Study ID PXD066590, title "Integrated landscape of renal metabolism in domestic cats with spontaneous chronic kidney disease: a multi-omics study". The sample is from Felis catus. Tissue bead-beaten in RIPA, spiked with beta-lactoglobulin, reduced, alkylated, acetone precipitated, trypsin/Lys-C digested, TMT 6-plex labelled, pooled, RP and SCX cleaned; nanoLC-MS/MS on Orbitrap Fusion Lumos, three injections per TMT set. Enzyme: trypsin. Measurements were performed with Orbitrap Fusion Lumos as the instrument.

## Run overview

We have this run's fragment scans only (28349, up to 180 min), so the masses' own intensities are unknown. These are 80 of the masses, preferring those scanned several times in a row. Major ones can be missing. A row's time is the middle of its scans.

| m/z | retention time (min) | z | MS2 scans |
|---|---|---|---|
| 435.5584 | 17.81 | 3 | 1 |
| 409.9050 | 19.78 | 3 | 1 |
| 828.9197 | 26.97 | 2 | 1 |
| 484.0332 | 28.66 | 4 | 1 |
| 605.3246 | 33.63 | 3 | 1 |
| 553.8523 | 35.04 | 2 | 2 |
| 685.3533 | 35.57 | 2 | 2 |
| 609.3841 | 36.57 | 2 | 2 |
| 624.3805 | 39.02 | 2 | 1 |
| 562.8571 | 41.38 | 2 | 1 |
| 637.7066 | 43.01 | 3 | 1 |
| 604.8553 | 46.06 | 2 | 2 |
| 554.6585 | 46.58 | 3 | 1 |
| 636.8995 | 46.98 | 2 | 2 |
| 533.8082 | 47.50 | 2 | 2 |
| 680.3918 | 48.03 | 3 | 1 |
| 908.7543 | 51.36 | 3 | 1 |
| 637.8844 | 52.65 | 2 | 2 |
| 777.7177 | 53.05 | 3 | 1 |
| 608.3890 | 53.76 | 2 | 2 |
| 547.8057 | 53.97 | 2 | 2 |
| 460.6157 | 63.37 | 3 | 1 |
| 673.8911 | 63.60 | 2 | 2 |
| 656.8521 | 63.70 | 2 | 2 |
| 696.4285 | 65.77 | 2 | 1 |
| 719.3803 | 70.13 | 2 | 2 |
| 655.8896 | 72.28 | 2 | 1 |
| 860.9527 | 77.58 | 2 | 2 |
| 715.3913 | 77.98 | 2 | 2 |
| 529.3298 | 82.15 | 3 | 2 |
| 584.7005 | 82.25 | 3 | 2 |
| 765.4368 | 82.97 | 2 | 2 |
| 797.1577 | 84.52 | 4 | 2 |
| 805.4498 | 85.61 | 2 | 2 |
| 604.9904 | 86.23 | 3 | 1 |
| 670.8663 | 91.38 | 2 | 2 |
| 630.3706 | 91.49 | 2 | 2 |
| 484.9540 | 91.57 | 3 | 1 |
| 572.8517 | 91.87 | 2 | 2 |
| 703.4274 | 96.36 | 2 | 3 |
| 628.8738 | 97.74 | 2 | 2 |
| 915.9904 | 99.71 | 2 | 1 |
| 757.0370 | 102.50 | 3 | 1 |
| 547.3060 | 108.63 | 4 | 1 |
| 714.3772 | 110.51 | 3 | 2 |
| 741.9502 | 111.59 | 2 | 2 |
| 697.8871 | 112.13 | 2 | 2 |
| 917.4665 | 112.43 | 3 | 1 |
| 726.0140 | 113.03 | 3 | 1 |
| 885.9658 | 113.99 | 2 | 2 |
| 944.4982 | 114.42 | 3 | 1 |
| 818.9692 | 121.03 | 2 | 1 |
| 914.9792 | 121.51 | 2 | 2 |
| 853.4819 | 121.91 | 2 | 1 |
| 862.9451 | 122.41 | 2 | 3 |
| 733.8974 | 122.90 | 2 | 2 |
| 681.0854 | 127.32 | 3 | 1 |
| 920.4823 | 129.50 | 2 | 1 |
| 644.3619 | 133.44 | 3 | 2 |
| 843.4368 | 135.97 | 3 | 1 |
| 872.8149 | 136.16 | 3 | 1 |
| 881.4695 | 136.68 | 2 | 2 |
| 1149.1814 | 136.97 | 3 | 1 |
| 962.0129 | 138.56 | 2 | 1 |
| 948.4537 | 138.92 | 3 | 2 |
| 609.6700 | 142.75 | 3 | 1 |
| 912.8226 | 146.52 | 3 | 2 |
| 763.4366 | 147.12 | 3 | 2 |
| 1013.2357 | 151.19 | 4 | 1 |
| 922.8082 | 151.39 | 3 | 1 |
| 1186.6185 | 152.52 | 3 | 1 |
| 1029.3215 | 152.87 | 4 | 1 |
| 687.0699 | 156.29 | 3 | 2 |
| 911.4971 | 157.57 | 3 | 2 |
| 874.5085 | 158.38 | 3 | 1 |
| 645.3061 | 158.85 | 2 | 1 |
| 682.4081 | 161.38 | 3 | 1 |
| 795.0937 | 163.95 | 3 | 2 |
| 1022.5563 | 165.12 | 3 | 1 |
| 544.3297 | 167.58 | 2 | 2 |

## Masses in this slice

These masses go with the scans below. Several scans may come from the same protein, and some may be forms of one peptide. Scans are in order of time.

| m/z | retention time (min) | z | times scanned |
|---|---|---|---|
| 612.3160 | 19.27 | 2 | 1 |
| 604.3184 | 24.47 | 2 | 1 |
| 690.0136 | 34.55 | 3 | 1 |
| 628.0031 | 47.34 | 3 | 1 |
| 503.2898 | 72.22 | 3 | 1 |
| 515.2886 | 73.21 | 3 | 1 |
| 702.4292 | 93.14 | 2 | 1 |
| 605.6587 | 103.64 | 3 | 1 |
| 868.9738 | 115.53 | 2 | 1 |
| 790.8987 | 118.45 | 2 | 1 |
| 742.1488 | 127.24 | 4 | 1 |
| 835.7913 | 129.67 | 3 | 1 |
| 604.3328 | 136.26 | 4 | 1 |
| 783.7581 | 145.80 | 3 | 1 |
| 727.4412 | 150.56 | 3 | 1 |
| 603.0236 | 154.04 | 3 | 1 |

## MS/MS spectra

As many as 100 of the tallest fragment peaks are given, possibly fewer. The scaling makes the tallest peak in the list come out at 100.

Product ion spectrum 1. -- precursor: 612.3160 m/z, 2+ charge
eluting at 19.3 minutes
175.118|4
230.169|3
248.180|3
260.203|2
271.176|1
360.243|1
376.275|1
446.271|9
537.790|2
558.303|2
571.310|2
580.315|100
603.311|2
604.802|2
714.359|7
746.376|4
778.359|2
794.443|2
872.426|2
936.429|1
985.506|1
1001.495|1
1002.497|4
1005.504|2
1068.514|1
Likeliest peptide: [+229.1629]-GTM[+15.9949]QDGTIR
Probability correct: 90%
Other possibilities: nothing close
Protein: alcohol dehydrogenase (ADH1C, A0ABI7ZWV5)
Fragment assignments: 580.315 precursor-CH4SO^2+, 446.271 y4, 714.359 b5-CH4SO, 175.118 y1, 230.169 intact tag, 872.426 b7-CH4SO, 778.359 b5, 603.311 precursor-H2O^2+, 271.176 y2-NH3, 936.429 b7, 360.243 a2

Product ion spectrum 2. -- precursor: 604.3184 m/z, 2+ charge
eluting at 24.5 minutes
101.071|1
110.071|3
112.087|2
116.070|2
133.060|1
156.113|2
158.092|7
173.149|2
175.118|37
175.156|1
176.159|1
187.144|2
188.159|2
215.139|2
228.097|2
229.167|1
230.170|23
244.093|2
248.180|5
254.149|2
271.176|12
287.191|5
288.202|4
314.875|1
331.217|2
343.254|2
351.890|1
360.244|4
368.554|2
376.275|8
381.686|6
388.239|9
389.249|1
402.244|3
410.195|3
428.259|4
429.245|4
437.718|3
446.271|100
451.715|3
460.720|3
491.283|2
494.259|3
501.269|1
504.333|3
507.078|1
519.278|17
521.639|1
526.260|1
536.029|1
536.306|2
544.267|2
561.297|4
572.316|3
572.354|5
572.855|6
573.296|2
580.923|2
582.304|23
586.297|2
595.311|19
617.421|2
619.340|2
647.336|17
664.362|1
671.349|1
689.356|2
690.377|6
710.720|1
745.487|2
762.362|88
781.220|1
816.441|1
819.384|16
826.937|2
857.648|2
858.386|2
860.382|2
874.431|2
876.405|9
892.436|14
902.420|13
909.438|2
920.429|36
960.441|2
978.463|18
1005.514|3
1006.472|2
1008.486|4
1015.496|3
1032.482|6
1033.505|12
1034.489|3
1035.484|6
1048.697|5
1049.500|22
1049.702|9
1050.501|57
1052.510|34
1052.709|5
Against scan 1, the neutral mass is about 16.00 Da lighter. The peaks in common include that scan's y1 and y4. Moved by the same mass: that scan's b5 to 762.362, b7 to 920.429.
Likeliest peptide: [+229.1629]-GTMQDGTIR
Probability correct: 99%
Other possibilities: nothing close
Protein: alcohol dehydrogenase (ADH1C, A0ABI7ZWV5)
Fragment assignments: 446.271 y4, 762.362 b5, 175.118 y1, 920.429 b7, 230.170 intact tag, 595.311 precursor-H2O^2+, 519.278 b3, 647.336 b4, 819.384 b6, 892.436 a7, 902.420 b7-H2O, 1033.505 b8, 271.176 y2-NH3, 388.239 b2, 158.092 y1-NH3, 287.191 b1, 429.245 y4-NH3, 288.202 y2, 428.259 y4-H2O, 561.297 y5, 360.244 a2, 1015.496 b8-H2O, 1005.514 a8, 544.267 y5-NH3, 619.340 a4, 689.356 y6, 491.283 a3, 112.087 Imm-R-NH3, 215.139 internal-TI, 187.144 internal-TI-CO, 244.093 internal-QD, 671.349 y6-H2O, 389.249 y3, 501.269 b3-H2O, 101.071 Imm-Q

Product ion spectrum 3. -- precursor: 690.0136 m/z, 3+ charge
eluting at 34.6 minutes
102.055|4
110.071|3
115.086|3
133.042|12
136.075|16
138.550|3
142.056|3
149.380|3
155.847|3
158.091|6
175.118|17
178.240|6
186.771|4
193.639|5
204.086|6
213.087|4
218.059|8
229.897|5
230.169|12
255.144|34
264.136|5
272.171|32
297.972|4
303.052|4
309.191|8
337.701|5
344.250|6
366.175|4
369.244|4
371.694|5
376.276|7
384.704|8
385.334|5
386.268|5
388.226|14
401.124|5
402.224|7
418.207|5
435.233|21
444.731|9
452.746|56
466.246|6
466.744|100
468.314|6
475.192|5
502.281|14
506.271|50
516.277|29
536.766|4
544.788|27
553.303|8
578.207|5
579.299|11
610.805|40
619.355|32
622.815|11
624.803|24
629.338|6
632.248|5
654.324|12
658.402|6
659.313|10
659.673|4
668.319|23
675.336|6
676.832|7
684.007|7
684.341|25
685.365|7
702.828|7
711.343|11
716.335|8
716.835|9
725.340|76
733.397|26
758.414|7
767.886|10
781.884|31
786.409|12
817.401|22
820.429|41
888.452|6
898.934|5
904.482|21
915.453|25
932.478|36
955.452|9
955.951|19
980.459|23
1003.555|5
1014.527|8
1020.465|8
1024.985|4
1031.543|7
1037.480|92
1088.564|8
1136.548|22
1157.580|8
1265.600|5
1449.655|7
Likeliest peptide: [+229.1629]-RVC[+57.0215]GTEVGC[+57.0215]SNIAYPR
Probability correct: 99%
Other possibilities: nothing close
Protein: Solute carrier family 5 member 2 (SLC5A2, A0ABI7Y3G9)
Fragment assignments: 466.744 b6^2+, 1037.480 y9, 725.340 b11^2+, 506.271 y4, 820.429 y7, 932.478 b6, 255.144 y2-NH3, 619.355 y5, 272.171 y2, 781.884 b12^2+, 516.277 b7^2+, 544.788 b8^2+, 733.397 y6, 684.341 precursor-NH3^3+, 915.453 b6-NH3, 624.803 b9^2+, 668.319 b10^2+, 980.459 y8, 817.401 b13^2+, 1136.548 y10, 435.233 y3, 904.482 a6, 175.118 y1, 136.075 Imm-Y, 786.409 b5-NH3, 133.042 Imm-C(cam), 230.169 intact tag, 659.313 b10-H2O^2+, 716.835 b11-H2O^2+ isotope, 1014.527 b7-NH3, 218.059 internal-C[+57.0215]G, 716.335 b11-H2O^2+, 1088.564 b8, 402.224 b5^2+, 1031.543 b7, 684.007 precursor-H2O^3+, 685.365 b4-NH3, 468.314 b2-NH3, 158.091 y1-NH3, 1003.555 a7, 898.934 b14^2+, 475.192 internal-C[+57.0215]SNI, 193.639 b1^2+, 1265.600 y11, 386.268 b1, 418.207 y3-NH3, 102.055 Imm-E

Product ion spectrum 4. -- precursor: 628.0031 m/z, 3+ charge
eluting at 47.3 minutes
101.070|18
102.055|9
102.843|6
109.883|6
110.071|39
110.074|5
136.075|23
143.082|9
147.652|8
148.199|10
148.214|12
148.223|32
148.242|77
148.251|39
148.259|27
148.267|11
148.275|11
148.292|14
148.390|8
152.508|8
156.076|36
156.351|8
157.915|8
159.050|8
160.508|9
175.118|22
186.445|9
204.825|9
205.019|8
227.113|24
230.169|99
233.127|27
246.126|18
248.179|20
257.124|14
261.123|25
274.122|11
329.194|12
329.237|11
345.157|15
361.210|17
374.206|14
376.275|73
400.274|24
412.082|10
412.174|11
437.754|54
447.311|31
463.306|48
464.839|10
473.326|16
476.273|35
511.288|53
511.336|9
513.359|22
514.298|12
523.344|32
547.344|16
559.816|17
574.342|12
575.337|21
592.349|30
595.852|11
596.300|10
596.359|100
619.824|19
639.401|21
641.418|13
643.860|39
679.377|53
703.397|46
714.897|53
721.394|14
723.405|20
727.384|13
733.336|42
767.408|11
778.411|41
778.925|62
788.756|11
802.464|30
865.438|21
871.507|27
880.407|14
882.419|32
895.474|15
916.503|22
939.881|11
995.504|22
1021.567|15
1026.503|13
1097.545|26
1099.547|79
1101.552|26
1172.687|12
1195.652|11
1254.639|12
Likeliest peptide: [+229.1629]-VM[+15.9949]VQVNTSGEESK[+229.1629]
Probability correct: 99%
Other possibilities: nothing close
Protein: Pyridoxal phosphate homeostasis protein (PLPBP, A0ABI7ZY91)
Fragment assignments: 230.169 intact tag, 376.275 y1, 463.306 y2, 703.397 b4, 778.411 y5, 476.273 b2, 592.349 y3, 802.464 b5, 916.503 b6, 865.438 y6, 575.337 b3, 639.401 b4-CH4SO, 101.070 Imm-Q, 547.344 a3, 721.394 y4, 574.342 y3-H2O, 329.237 b1, 102.055 Imm-E

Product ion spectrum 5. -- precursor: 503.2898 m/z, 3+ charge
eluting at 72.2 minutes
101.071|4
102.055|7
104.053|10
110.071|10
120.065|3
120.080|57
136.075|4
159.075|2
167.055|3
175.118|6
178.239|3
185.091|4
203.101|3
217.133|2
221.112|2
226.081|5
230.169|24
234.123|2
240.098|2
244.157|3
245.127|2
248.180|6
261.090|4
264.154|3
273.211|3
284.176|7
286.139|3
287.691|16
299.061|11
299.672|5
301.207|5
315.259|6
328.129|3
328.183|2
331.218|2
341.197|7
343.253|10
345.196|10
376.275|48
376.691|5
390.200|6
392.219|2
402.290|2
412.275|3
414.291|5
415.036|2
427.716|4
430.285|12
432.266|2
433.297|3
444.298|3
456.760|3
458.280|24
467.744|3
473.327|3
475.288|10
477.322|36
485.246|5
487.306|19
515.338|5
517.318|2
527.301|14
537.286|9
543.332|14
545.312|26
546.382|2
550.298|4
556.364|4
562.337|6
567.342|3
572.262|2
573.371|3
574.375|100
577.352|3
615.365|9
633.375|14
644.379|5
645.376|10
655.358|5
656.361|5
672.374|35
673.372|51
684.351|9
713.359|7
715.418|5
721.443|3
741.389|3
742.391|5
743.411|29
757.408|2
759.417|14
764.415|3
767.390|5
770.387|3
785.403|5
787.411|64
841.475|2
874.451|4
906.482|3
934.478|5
Likeliest peptide: [+229.1629]-DLSQNFPTK[+229.1629]
Probability correct: 99%
Other possibilities: nothing close
Protein: UDP-glucose glycoprotein glucosyltransferase 1 (UGGT1, A0ABI7YAP5)
Fragment assignments: 574.375 y3, 787.411 b5, 120.080 Imm-F, 673.372 b4, 376.275 y1, 477.322 y2, 545.312 b3, 458.280 b2, 230.169 intact tag, 287.691 y3^2+, 527.301 b3-H2O, 759.417 a5, 430.285 a2, 345.196 b1, 645.376 a4, 934.478 b6, 655.358 b4-H2O, 101.071 Imm-Q, 556.364 y3-H2O, 721.443 y4, 906.482 a6, 770.387 b5-NH3, 517.318 a3, 217.133 internal-FP-CO, 245.127 internal-FP

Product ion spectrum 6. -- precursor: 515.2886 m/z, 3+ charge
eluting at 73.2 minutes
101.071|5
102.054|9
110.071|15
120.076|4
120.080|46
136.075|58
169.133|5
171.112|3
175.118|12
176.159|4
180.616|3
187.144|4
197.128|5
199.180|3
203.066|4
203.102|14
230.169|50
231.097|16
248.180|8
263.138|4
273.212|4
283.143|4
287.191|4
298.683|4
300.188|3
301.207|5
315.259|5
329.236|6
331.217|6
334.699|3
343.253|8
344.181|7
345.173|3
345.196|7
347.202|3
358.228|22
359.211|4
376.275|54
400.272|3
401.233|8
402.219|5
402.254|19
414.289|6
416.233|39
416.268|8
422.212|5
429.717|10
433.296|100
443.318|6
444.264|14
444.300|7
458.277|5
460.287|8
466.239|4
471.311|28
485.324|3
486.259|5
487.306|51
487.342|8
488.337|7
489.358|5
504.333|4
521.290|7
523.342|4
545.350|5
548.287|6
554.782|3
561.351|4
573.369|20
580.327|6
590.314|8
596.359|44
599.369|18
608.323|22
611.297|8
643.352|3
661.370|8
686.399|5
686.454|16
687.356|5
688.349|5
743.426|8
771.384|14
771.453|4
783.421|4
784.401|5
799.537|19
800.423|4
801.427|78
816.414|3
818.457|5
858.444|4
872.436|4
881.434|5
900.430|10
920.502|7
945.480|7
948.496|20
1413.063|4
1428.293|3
Likeliest peptide: [+229.1629]-QLQSDFYGK[+229.1629]
Probability correct: 99%
Other possibilities: nothing close
Protein: Early endosome antigen 1 (EEA1, A0ABI7XHW7)
Fragment assignments: 433.296 y2, 801.427 b5, 136.075 Imm-Y, 376.275 y1, 230.169 intact tag, 120.080 Imm-F, 596.359 y3, 471.311 b2, 358.228 b1, 948.496 b6, 599.369 b3, 743.426 y4, 416.268 y2-NH3, 945.480 y6, 920.502 a6, 443.318 a2, 101.071 Imm-Q, 686.399 b4, 784.401 b5-NH3, 298.683 y3^2+, 783.421 b5-H2O, 203.066 internal-SD

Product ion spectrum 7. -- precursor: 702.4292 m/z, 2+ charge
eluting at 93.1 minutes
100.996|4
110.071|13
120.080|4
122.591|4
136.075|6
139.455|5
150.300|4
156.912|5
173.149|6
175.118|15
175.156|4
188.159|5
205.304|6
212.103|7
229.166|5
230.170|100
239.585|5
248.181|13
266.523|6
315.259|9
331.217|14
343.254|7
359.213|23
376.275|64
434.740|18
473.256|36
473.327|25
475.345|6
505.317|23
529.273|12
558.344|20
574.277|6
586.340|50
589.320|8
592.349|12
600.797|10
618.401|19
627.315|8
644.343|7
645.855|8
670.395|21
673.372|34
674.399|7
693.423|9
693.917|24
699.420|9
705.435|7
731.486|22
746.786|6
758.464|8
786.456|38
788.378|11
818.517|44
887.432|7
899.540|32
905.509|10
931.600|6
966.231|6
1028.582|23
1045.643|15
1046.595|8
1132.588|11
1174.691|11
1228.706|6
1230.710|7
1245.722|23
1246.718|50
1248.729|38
Likeliest peptide: [+229.1629]-ENISLLEK[+229.1629]
Probability correct: 99%
Other possibilities: nothing close
Protein: Early endosome antigen 1 (EEA1, A0ABI7XHW7)
Fragment assignments: 230.170 intact tag, 376.275 y1, 586.340 b3, 818.517 y5, 786.456 b5, 473.256 b2, 673.372 b4, 899.540 b6, 693.917 precursor-NH3^2+, 1028.582 b7, 505.317 y2, 359.213 b1, 731.486 y4, 558.344 a3, 618.401 y3, 1045.643 y7, 331.217 a1, 693.423 precursor-H2O^2+, 758.464 a5, 931.600 y6

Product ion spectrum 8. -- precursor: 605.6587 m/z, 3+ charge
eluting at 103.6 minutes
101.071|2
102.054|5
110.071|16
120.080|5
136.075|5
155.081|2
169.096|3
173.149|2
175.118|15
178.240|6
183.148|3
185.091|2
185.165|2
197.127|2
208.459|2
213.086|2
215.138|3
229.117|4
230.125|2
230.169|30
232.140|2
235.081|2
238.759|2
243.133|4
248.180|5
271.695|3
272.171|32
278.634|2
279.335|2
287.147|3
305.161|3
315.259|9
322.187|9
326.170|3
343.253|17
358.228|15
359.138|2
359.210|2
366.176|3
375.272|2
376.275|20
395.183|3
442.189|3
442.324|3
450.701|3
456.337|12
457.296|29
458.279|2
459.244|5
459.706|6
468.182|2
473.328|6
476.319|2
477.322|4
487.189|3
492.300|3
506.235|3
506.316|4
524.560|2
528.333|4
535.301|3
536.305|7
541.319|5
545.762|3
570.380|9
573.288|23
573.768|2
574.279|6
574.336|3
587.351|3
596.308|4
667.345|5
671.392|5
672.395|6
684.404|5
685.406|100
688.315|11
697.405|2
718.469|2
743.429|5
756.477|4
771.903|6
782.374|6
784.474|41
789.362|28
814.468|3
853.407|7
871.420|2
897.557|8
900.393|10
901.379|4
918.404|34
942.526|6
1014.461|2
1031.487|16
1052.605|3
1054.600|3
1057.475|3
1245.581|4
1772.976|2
Likeliest peptide: [+229.1629]-QVIDVLETDNHFR
Probability correct: 99%
Other possibilities: nothing close
Protein: EF-hand domain-containing protein (NUCB2, A0ABI7XS89)
Fragment assignments: 685.406 b4, 784.474 b5, 918.404 y7, 230.169 intact tag, 457.296 b2, 789.362 y6, 573.288 y4, 110.071 Imm-H, 1031.487 y8, 175.118 y1, 358.228 b1, 688.315 y5, 900.393 y7-H2O, 570.380 b3, 322.187 y2, 897.557 b6, 459.706 y7^2+, 102.054 Imm-E, 120.080 Imm-F, 459.244 y3, 1245.581 y10, 243.133 internal-LE, 229.117 internal-ID, 756.477 a5, 901.379 y7-NH3, 305.161 y2-NH3, 287.147 y4^2+, 215.138 internal-LE-CO, 450.701 y7-H2O^2+, 395.183 y6^2+, 101.071 Imm-Q, 468.182 internal-TDNH, 278.634 y4-NH3^2+, 1014.461 y8-NH3, 230.125 y3^2+

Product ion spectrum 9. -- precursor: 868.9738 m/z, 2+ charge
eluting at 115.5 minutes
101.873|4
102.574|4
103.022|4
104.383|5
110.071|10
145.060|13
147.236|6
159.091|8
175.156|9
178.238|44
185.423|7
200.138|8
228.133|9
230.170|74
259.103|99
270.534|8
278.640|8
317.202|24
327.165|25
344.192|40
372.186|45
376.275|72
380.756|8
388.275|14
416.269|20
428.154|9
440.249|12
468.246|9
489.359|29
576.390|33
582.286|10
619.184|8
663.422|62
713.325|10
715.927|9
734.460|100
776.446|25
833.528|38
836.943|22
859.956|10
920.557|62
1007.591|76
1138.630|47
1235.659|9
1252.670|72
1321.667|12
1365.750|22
Likeliest peptide: unidentified

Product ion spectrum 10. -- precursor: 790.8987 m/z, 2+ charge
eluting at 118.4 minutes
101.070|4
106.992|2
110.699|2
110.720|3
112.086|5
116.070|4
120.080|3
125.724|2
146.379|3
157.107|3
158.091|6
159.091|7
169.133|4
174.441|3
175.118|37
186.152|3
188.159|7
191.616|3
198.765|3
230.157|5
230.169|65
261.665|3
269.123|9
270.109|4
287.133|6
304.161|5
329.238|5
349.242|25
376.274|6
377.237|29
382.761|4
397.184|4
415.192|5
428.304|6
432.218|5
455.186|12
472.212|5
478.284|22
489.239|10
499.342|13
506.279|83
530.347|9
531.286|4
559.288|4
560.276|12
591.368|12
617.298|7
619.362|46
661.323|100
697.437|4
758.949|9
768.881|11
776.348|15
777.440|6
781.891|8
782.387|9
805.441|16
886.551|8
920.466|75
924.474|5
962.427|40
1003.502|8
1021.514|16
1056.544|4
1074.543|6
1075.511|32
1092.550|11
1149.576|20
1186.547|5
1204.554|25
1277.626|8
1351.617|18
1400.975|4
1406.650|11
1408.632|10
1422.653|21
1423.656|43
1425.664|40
Likeliest peptide: [+229.1629]-FEIWDTAGQER
Probability correct: 99%
Other possibilities: nothing close
Protein: RAB5B, member RAS oncogene family (RAB5B, A0ABI7ZJK2)
Fragment assignments: 661.323 y6, 506.279 b2, 920.466 b5, 230.169 intact tag, 619.362 b3, 962.427 y8, 175.118 y1, 1075.511 y9, 377.237 b1, 1204.554 y10, 349.242 a1, 478.284 a2, 1149.576 b8, 1021.514 b6, 805.441 b4, 776.348 y7, 591.368 a3, 560.276 y5, 1092.550 b7, 489.239 y4, 782.387 precursor-NH3^2+, 1277.626 b9, 1003.502 b6-H2O, 781.891 precursor-H2O^2+, 159.091 Imm-W, 287.133 y2-NH3, 777.440 a4, 1074.543 b7-H2O, 158.091 y1-NH3, 1186.547 y10-H2O, 472.212 y4-NH3, 432.218 y3, 112.086 Imm-R-NH3, 415.192 y3-NH3, 304.161 y2, 101.070 Imm-Q, 157.107 y1-H2O, 120.080 Imm-F

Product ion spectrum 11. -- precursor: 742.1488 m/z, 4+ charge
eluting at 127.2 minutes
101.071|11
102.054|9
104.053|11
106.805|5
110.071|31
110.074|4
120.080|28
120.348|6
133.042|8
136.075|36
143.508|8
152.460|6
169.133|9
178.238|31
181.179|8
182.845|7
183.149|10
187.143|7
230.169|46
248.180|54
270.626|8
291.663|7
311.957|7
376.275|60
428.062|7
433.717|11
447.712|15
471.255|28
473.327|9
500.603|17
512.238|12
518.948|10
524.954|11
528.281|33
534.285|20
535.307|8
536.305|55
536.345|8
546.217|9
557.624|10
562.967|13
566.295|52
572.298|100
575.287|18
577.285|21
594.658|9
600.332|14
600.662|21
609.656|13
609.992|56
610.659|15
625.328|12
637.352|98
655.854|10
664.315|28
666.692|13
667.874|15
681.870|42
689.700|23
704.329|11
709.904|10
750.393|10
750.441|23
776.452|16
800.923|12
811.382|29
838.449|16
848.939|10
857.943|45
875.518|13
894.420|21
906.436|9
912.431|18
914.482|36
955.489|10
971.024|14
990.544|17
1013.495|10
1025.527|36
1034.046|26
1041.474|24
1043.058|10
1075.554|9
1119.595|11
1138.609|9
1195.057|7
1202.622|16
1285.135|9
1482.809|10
Likeliest peptide: TK[+229.1629]TEDMVSQLHTNLLGSMLTC[+57.0215]K[+229.1629]
Probability correct: 90%
Other possibilities: nothing close
Protein: 3-ketoacyl-[acyl-carrier-protein] reductase beta subunit (CBR4, A0ABI7WR61)
Fragment assignments: 572.298 b13^3+, 637.352 y3, 376.275 y1, 609.992 b14^3+, 536.305 y2, 230.169 intact tag, 857.943 b13^2+, 681.870 b10^2+, 914.482 b14^2+, 1025.527 y7, 110.071 Imm-H, 1034.046 b17-H2O^2+, 750.441 y4, 534.285 b12^3+, 500.603 b11^3+, 990.544 b16-H2O^2+, 971.024 b15^2+, 666.692 b16^3+, 625.328 b9^2+, 800.923 b12^2+, 101.071 Imm-Q, 104.053 Imm-M, 1043.058 b17^2+, 750.393 b11^2+, 848.939 b13-H2O^2+, 955.489 y21^3+, 1138.609 y8, 102.054 Imm-E, 133.042 Imm-C(cam)

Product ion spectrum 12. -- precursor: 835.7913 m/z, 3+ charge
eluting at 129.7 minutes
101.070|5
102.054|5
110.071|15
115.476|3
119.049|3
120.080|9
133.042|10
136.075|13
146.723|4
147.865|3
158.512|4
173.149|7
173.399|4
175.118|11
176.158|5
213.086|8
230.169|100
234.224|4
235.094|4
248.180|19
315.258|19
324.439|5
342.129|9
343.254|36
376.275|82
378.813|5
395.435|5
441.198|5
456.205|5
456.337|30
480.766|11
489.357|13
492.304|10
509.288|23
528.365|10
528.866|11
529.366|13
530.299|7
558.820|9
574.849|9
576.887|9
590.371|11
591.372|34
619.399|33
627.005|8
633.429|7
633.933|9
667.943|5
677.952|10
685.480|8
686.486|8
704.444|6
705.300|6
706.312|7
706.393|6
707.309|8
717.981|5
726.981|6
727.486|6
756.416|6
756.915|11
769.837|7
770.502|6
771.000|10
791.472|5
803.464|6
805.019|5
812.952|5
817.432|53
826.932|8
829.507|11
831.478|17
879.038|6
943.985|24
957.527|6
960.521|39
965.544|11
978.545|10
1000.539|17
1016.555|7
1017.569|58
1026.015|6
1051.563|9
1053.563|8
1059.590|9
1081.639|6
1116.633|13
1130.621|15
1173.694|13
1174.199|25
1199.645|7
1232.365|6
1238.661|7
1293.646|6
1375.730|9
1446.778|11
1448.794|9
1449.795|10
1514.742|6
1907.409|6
Likeliest peptide: [+229.1629]-ILYPDEVAC[+57.0215]VVPEVC[+57.0215]K[+229.1629]R
Probability correct: 99%
Other possibilities: nothing close
Protein: Solute carrier family 5 member 2 (SLC5A2, A0ABI7Y3G9)
Fragment assignments: 230.169 intact tag, 1017.569 y6, 960.521 b6, 343.254 b1, 619.399 b3, 456.337 b2, 943.985 y14^2+, 509.288 y6^2+, 315.258 a1, 831.478 b5, 1000.539 y6-NH3, 1130.621 b8, 1116.633 y7, 136.075 Imm-Y, 1446.778 y10, 175.118 y1, 133.042 Imm-C(cam), 342.129 internal-PDE, 558.820 y7^2+, 1375.730 y9, 1059.590 b7, 102.054 Imm-E, 791.472 y4, 441.198 internal-PDEV

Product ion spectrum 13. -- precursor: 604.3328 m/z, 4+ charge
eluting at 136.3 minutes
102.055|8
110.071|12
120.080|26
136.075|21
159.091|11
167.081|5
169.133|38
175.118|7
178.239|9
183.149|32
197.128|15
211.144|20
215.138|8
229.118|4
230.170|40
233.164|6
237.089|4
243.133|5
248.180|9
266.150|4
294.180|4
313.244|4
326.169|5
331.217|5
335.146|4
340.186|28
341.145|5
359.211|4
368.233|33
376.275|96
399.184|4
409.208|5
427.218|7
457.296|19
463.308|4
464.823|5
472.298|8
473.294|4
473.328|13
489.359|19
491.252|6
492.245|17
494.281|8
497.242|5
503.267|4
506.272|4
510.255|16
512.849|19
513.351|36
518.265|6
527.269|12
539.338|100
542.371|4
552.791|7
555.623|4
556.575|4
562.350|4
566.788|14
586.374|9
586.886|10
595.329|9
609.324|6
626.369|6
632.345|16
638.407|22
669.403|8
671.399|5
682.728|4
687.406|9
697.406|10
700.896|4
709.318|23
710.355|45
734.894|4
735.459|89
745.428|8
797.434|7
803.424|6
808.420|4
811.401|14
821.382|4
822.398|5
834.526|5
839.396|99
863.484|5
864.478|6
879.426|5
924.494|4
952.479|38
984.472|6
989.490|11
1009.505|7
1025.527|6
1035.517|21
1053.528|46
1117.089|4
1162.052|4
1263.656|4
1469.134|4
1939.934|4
Likeliest peptide: [+229.1629]-TYTDELTPIESTVPVYK[+229.1629]
Probability correct: 99%
Other possibilities: nothing close
Protein: NADH dehydrogenase [ubiquinone] iron-sulfur protein 3, mitochondrial (NDUFS3, A0ABI7Y8K6)
Fragment assignments: 539.338 y2, 839.396 b5, 376.275 y1, 735.459 y4, 1053.528 b7, 710.355 b4, 230.170 intact tag, 952.479 b6, 169.133 internal-VP-CO, 368.233 y4^2+, 183.149 internal-PI-CO, 340.186 internal-PIE, 638.407 y3, 136.075 Imm-Y, 1035.517 b7-H2O, 211.144 internal-PI, 197.128 internal-VP, 811.401 a5, 595.329 b3, 215.138 internal-LT, 102.055 Imm-E, 494.281 b2, 427.218 internal-PIES, 1025.527 a7, 243.133 internal-EL, 834.526 y5, 331.217 b1, 821.382 b5-H2O, 1263.656 b9

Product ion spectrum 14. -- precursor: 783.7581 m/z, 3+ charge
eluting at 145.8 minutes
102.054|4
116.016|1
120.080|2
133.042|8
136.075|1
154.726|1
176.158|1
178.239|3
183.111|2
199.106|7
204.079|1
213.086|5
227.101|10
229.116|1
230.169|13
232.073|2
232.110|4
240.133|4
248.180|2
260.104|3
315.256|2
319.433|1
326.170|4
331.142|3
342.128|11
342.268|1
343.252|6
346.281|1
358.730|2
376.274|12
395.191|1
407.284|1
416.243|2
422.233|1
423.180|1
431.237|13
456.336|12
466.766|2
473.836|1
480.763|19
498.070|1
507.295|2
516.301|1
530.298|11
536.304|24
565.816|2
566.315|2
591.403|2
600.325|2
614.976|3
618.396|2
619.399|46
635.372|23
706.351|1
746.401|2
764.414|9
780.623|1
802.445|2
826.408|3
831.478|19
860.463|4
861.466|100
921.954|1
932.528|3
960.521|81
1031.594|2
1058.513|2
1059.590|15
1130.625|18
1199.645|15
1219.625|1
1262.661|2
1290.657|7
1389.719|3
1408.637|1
Against scan 12, this peptide measures about 156.10 Da lighter. Recurring here: scan 12's b1, b2, b3, b5, b6, b7 and b8. Shifted by that mass, divided by the ion's charge: scan 12's y4 to 635.372 (y3 here), y6 to 861.466 (y5 here), y6^2+ to 431.237 (y5^2+ here), y9 to 1219.625 (y8 here).
Likeliest peptide: [+229.1629]-ILYPDEVAC[+57.0215]VVPEVC[+57.0215]K[+229.1629]
Probability correct: 99%
Other possibilities: nothing close
Protein: Solute carrier family 5 member 2 (SLC5A2, A0ABI7Y3G9)
Fragment assignments: 861.466 y5, 960.521 b6, 619.399 b3, 536.304 y2, 635.372 y3, 831.478 b5, 1130.625 b8, 1059.590 b7, 230.169 intact tag, 431.237 y5^2+, 456.336 b2, 376.274 y1, 342.128 internal-PDE, 227.101 internal-PE, 764.414 y4, 133.042 Imm-C(cam), 199.106 internal-PE-CO, 1290.657 b9, 343.252 b1, 213.086 internal-PD, 232.110 internal-C[+57.0215]V-CO, 102.054 Imm-E, 326.170 internal-VPE, 260.104 internal-C[+57.0215]V, 932.528 a6, 1389.719 b10, 331.142 internal-VAC[+57.0215], 591.403 a3, 746.401 y4-H2O, 1031.594 a7, 232.073 internal-AC[+57.0215], 1262.661 a9, 315.256 a1, 422.233 y5-H2O^2+, 1219.625 y8, 204.079 internal-AC[+57.0215]-CO, 136.075 Imm-Y, 229.116 internal-EV

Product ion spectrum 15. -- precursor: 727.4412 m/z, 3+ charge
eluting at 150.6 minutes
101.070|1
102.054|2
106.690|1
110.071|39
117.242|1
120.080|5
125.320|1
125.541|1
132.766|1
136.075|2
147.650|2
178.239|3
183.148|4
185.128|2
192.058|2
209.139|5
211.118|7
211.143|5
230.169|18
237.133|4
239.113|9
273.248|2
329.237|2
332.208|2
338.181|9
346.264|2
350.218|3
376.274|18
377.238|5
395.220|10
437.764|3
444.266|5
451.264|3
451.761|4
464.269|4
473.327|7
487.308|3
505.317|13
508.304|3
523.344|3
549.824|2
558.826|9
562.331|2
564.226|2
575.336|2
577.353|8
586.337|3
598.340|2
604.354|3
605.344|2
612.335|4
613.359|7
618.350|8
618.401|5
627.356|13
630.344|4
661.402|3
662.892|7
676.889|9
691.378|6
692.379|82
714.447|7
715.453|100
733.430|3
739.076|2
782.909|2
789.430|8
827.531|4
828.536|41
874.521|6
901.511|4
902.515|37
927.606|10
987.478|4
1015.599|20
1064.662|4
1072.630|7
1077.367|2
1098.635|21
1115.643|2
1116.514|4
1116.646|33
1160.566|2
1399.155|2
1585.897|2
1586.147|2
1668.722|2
Likeliest peptide: [+229.1629]-FSLDPLITHVLPLEK[+229.1629]
Probability correct: 99%
Other possibilities: nothing close
Protein: alcohol dehydrogenase (ADH1C, A0ABI7ZWV5)
Fragment assignments: 715.453 y4, 692.379 b4, 828.536 y5, 110.071 Imm-H, 902.515 b6, 1116.646 b8, 1098.635 b8-H2O, 1015.599 b7, 230.169 intact tag, 376.274 y1, 505.317 y2, 627.356 b9^2+, 927.606 y6, 676.889 b10^2+, 239.113 internal-TH, 338.181 internal-THV, 577.353 b3, 618.350 b9-H2O^2+, 789.430 b5, 211.118 internal-TH-CO, 874.521 a6, 618.401 y3, 211.143 internal-PL, 120.080 Imm-F, 209.139 internal-HV-CO, 377.238 b1, 464.269 b2, 183.148 internal-PL-CO, 237.133 internal-HV, 1064.662 y7, 350.218 internal-HVL, 451.264 internal-ITHV, 733.430 b11^2+, 487.308 y2-H2O, 661.402 internal-PLITHV, 562.331 internal-PLITH, 102.054 Imm-E

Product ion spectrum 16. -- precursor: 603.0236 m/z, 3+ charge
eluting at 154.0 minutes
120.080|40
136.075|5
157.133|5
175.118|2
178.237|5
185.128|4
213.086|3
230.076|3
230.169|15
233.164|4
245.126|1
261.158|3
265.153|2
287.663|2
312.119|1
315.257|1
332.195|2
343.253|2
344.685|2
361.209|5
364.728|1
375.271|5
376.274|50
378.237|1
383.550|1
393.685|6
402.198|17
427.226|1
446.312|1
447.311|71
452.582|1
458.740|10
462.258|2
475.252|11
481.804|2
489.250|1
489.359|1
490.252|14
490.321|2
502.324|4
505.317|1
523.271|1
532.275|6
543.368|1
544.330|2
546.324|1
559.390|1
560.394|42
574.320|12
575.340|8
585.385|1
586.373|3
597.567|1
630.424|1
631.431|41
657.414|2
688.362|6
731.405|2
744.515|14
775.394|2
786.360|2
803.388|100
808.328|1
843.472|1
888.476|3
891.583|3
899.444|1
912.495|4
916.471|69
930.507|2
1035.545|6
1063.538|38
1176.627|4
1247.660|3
Likeliest peptide: [+229.1629]-MNVNDLFLAIAK[+229.1629]
Probability correct: 99%
Other possibilities: nothing close
Protein: RAB5B, member RAS oncogene family (RAB5B, A0ABI7ZJK2)
Fragment assignments: 803.388 b5, 447.311 y2, 916.471 b6, 376.274 y1, 560.394 y3, 631.431 y4, 120.080 Imm-F, 1063.538 b7, 230.169 intact tag, 744.515 y5, 574.320 b3, 475.252 b2, 688.362 b4, 1035.545 a7, 157.133 internal-LA-CO, 361.209 b1, 233.164 internal-LF-CO, 185.128 internal-LA, 1176.627 b8, 891.583 y6, 261.158 internal-LF, 1247.660 b9, 230.076 internal-ND, 888.476 a6, 332.195 internal-FLA, 786.360 b5-NH3, 775.394 a5, 546.324 a3, 543.368 y3-NH3, 899.444 b6-NH3

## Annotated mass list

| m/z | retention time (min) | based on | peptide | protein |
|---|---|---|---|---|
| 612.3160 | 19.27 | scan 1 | [+229.1629]-GTM[+15.9949]QDGTIR | ADH1C |
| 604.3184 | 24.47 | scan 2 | [+229.1629]-GTMQDGTIR | ADH1C |
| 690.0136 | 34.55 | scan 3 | [+229.1629]-RVC[+57.0215]GTEVGC[+57.0215]SNIAYPR | SLC5A2 |
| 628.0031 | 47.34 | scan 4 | [+229.1629]-VM[+15.9949]VQVNTSGEESK[+229.1629] | PLPBP |
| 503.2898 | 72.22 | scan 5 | [+229.1629]-DLSQNFPTK[+229.1629] | UGGT1 |
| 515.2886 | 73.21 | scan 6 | [+229.1629]-QLQSDFYGK[+229.1629] | EEA1 |
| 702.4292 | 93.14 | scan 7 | [+229.1629]-ENISLLEK[+229.1629] | EEA1 |
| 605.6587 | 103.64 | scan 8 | [+229.1629]-QVIDVLETDNHFR | NUCB2 |
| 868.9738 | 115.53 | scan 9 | not assigned | - |
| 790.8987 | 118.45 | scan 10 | [+229.1629]-FEIWDTAGQER | RAB5B |
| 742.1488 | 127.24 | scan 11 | TK[+229.1629]TEDMVSQLHTNLLGSMLTC[+57.0215]K[+229.1629] | CBR4 |
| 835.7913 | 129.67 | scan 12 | [+229.1629]-ILYPDEVAC[+57.0215]VVPEVC[+57.0215]K[+229.1629]R | SLC5A2 |
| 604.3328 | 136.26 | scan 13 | [+229.1629]-TYTDELTPIESTVPVYK[+229.1629] | NDUFS3 |
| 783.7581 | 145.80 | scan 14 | [+229.1629]-ILYPDEVAC[+57.0215]VVPEVC[+57.0215]K[+229.1629] | SLC5A2 |
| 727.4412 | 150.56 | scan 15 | [+229.1629]-FSLDPLITHVLPLEK[+229.1629] | ADH1C |
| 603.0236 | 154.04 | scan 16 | [+229.1629]-MNVNDLFLAIAK[+229.1629] | RAB5B |

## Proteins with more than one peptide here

- Scans 1, 2 and 15: 2 peptides of alcohol dehydrogenase (ADH1C, A0ABI7ZWV5). These scans cover residues 122-130 and 341-355 of its 375 residues.
- Scans 3, 12 and 14: 3 peptides of Solute carrier family 5 member 2 (SLC5A2, A0ABI7Y3G9). These scans cover residues 764-795 of its 1100 residues.
- Scans 6 and 7: 2 peptides of Early endosome antigen 1 (EEA1, A0ABI7XHW7). These scans cover residues 536-543 and 1037-1045 of its 1418 residues.
- Scans 10 and 16: 2 peptides of RAB5B, member RAS oncogene family (RAB5B, A0ABI7ZJK2). These scans cover residues 71-81 and 117-128 of its 164 residues.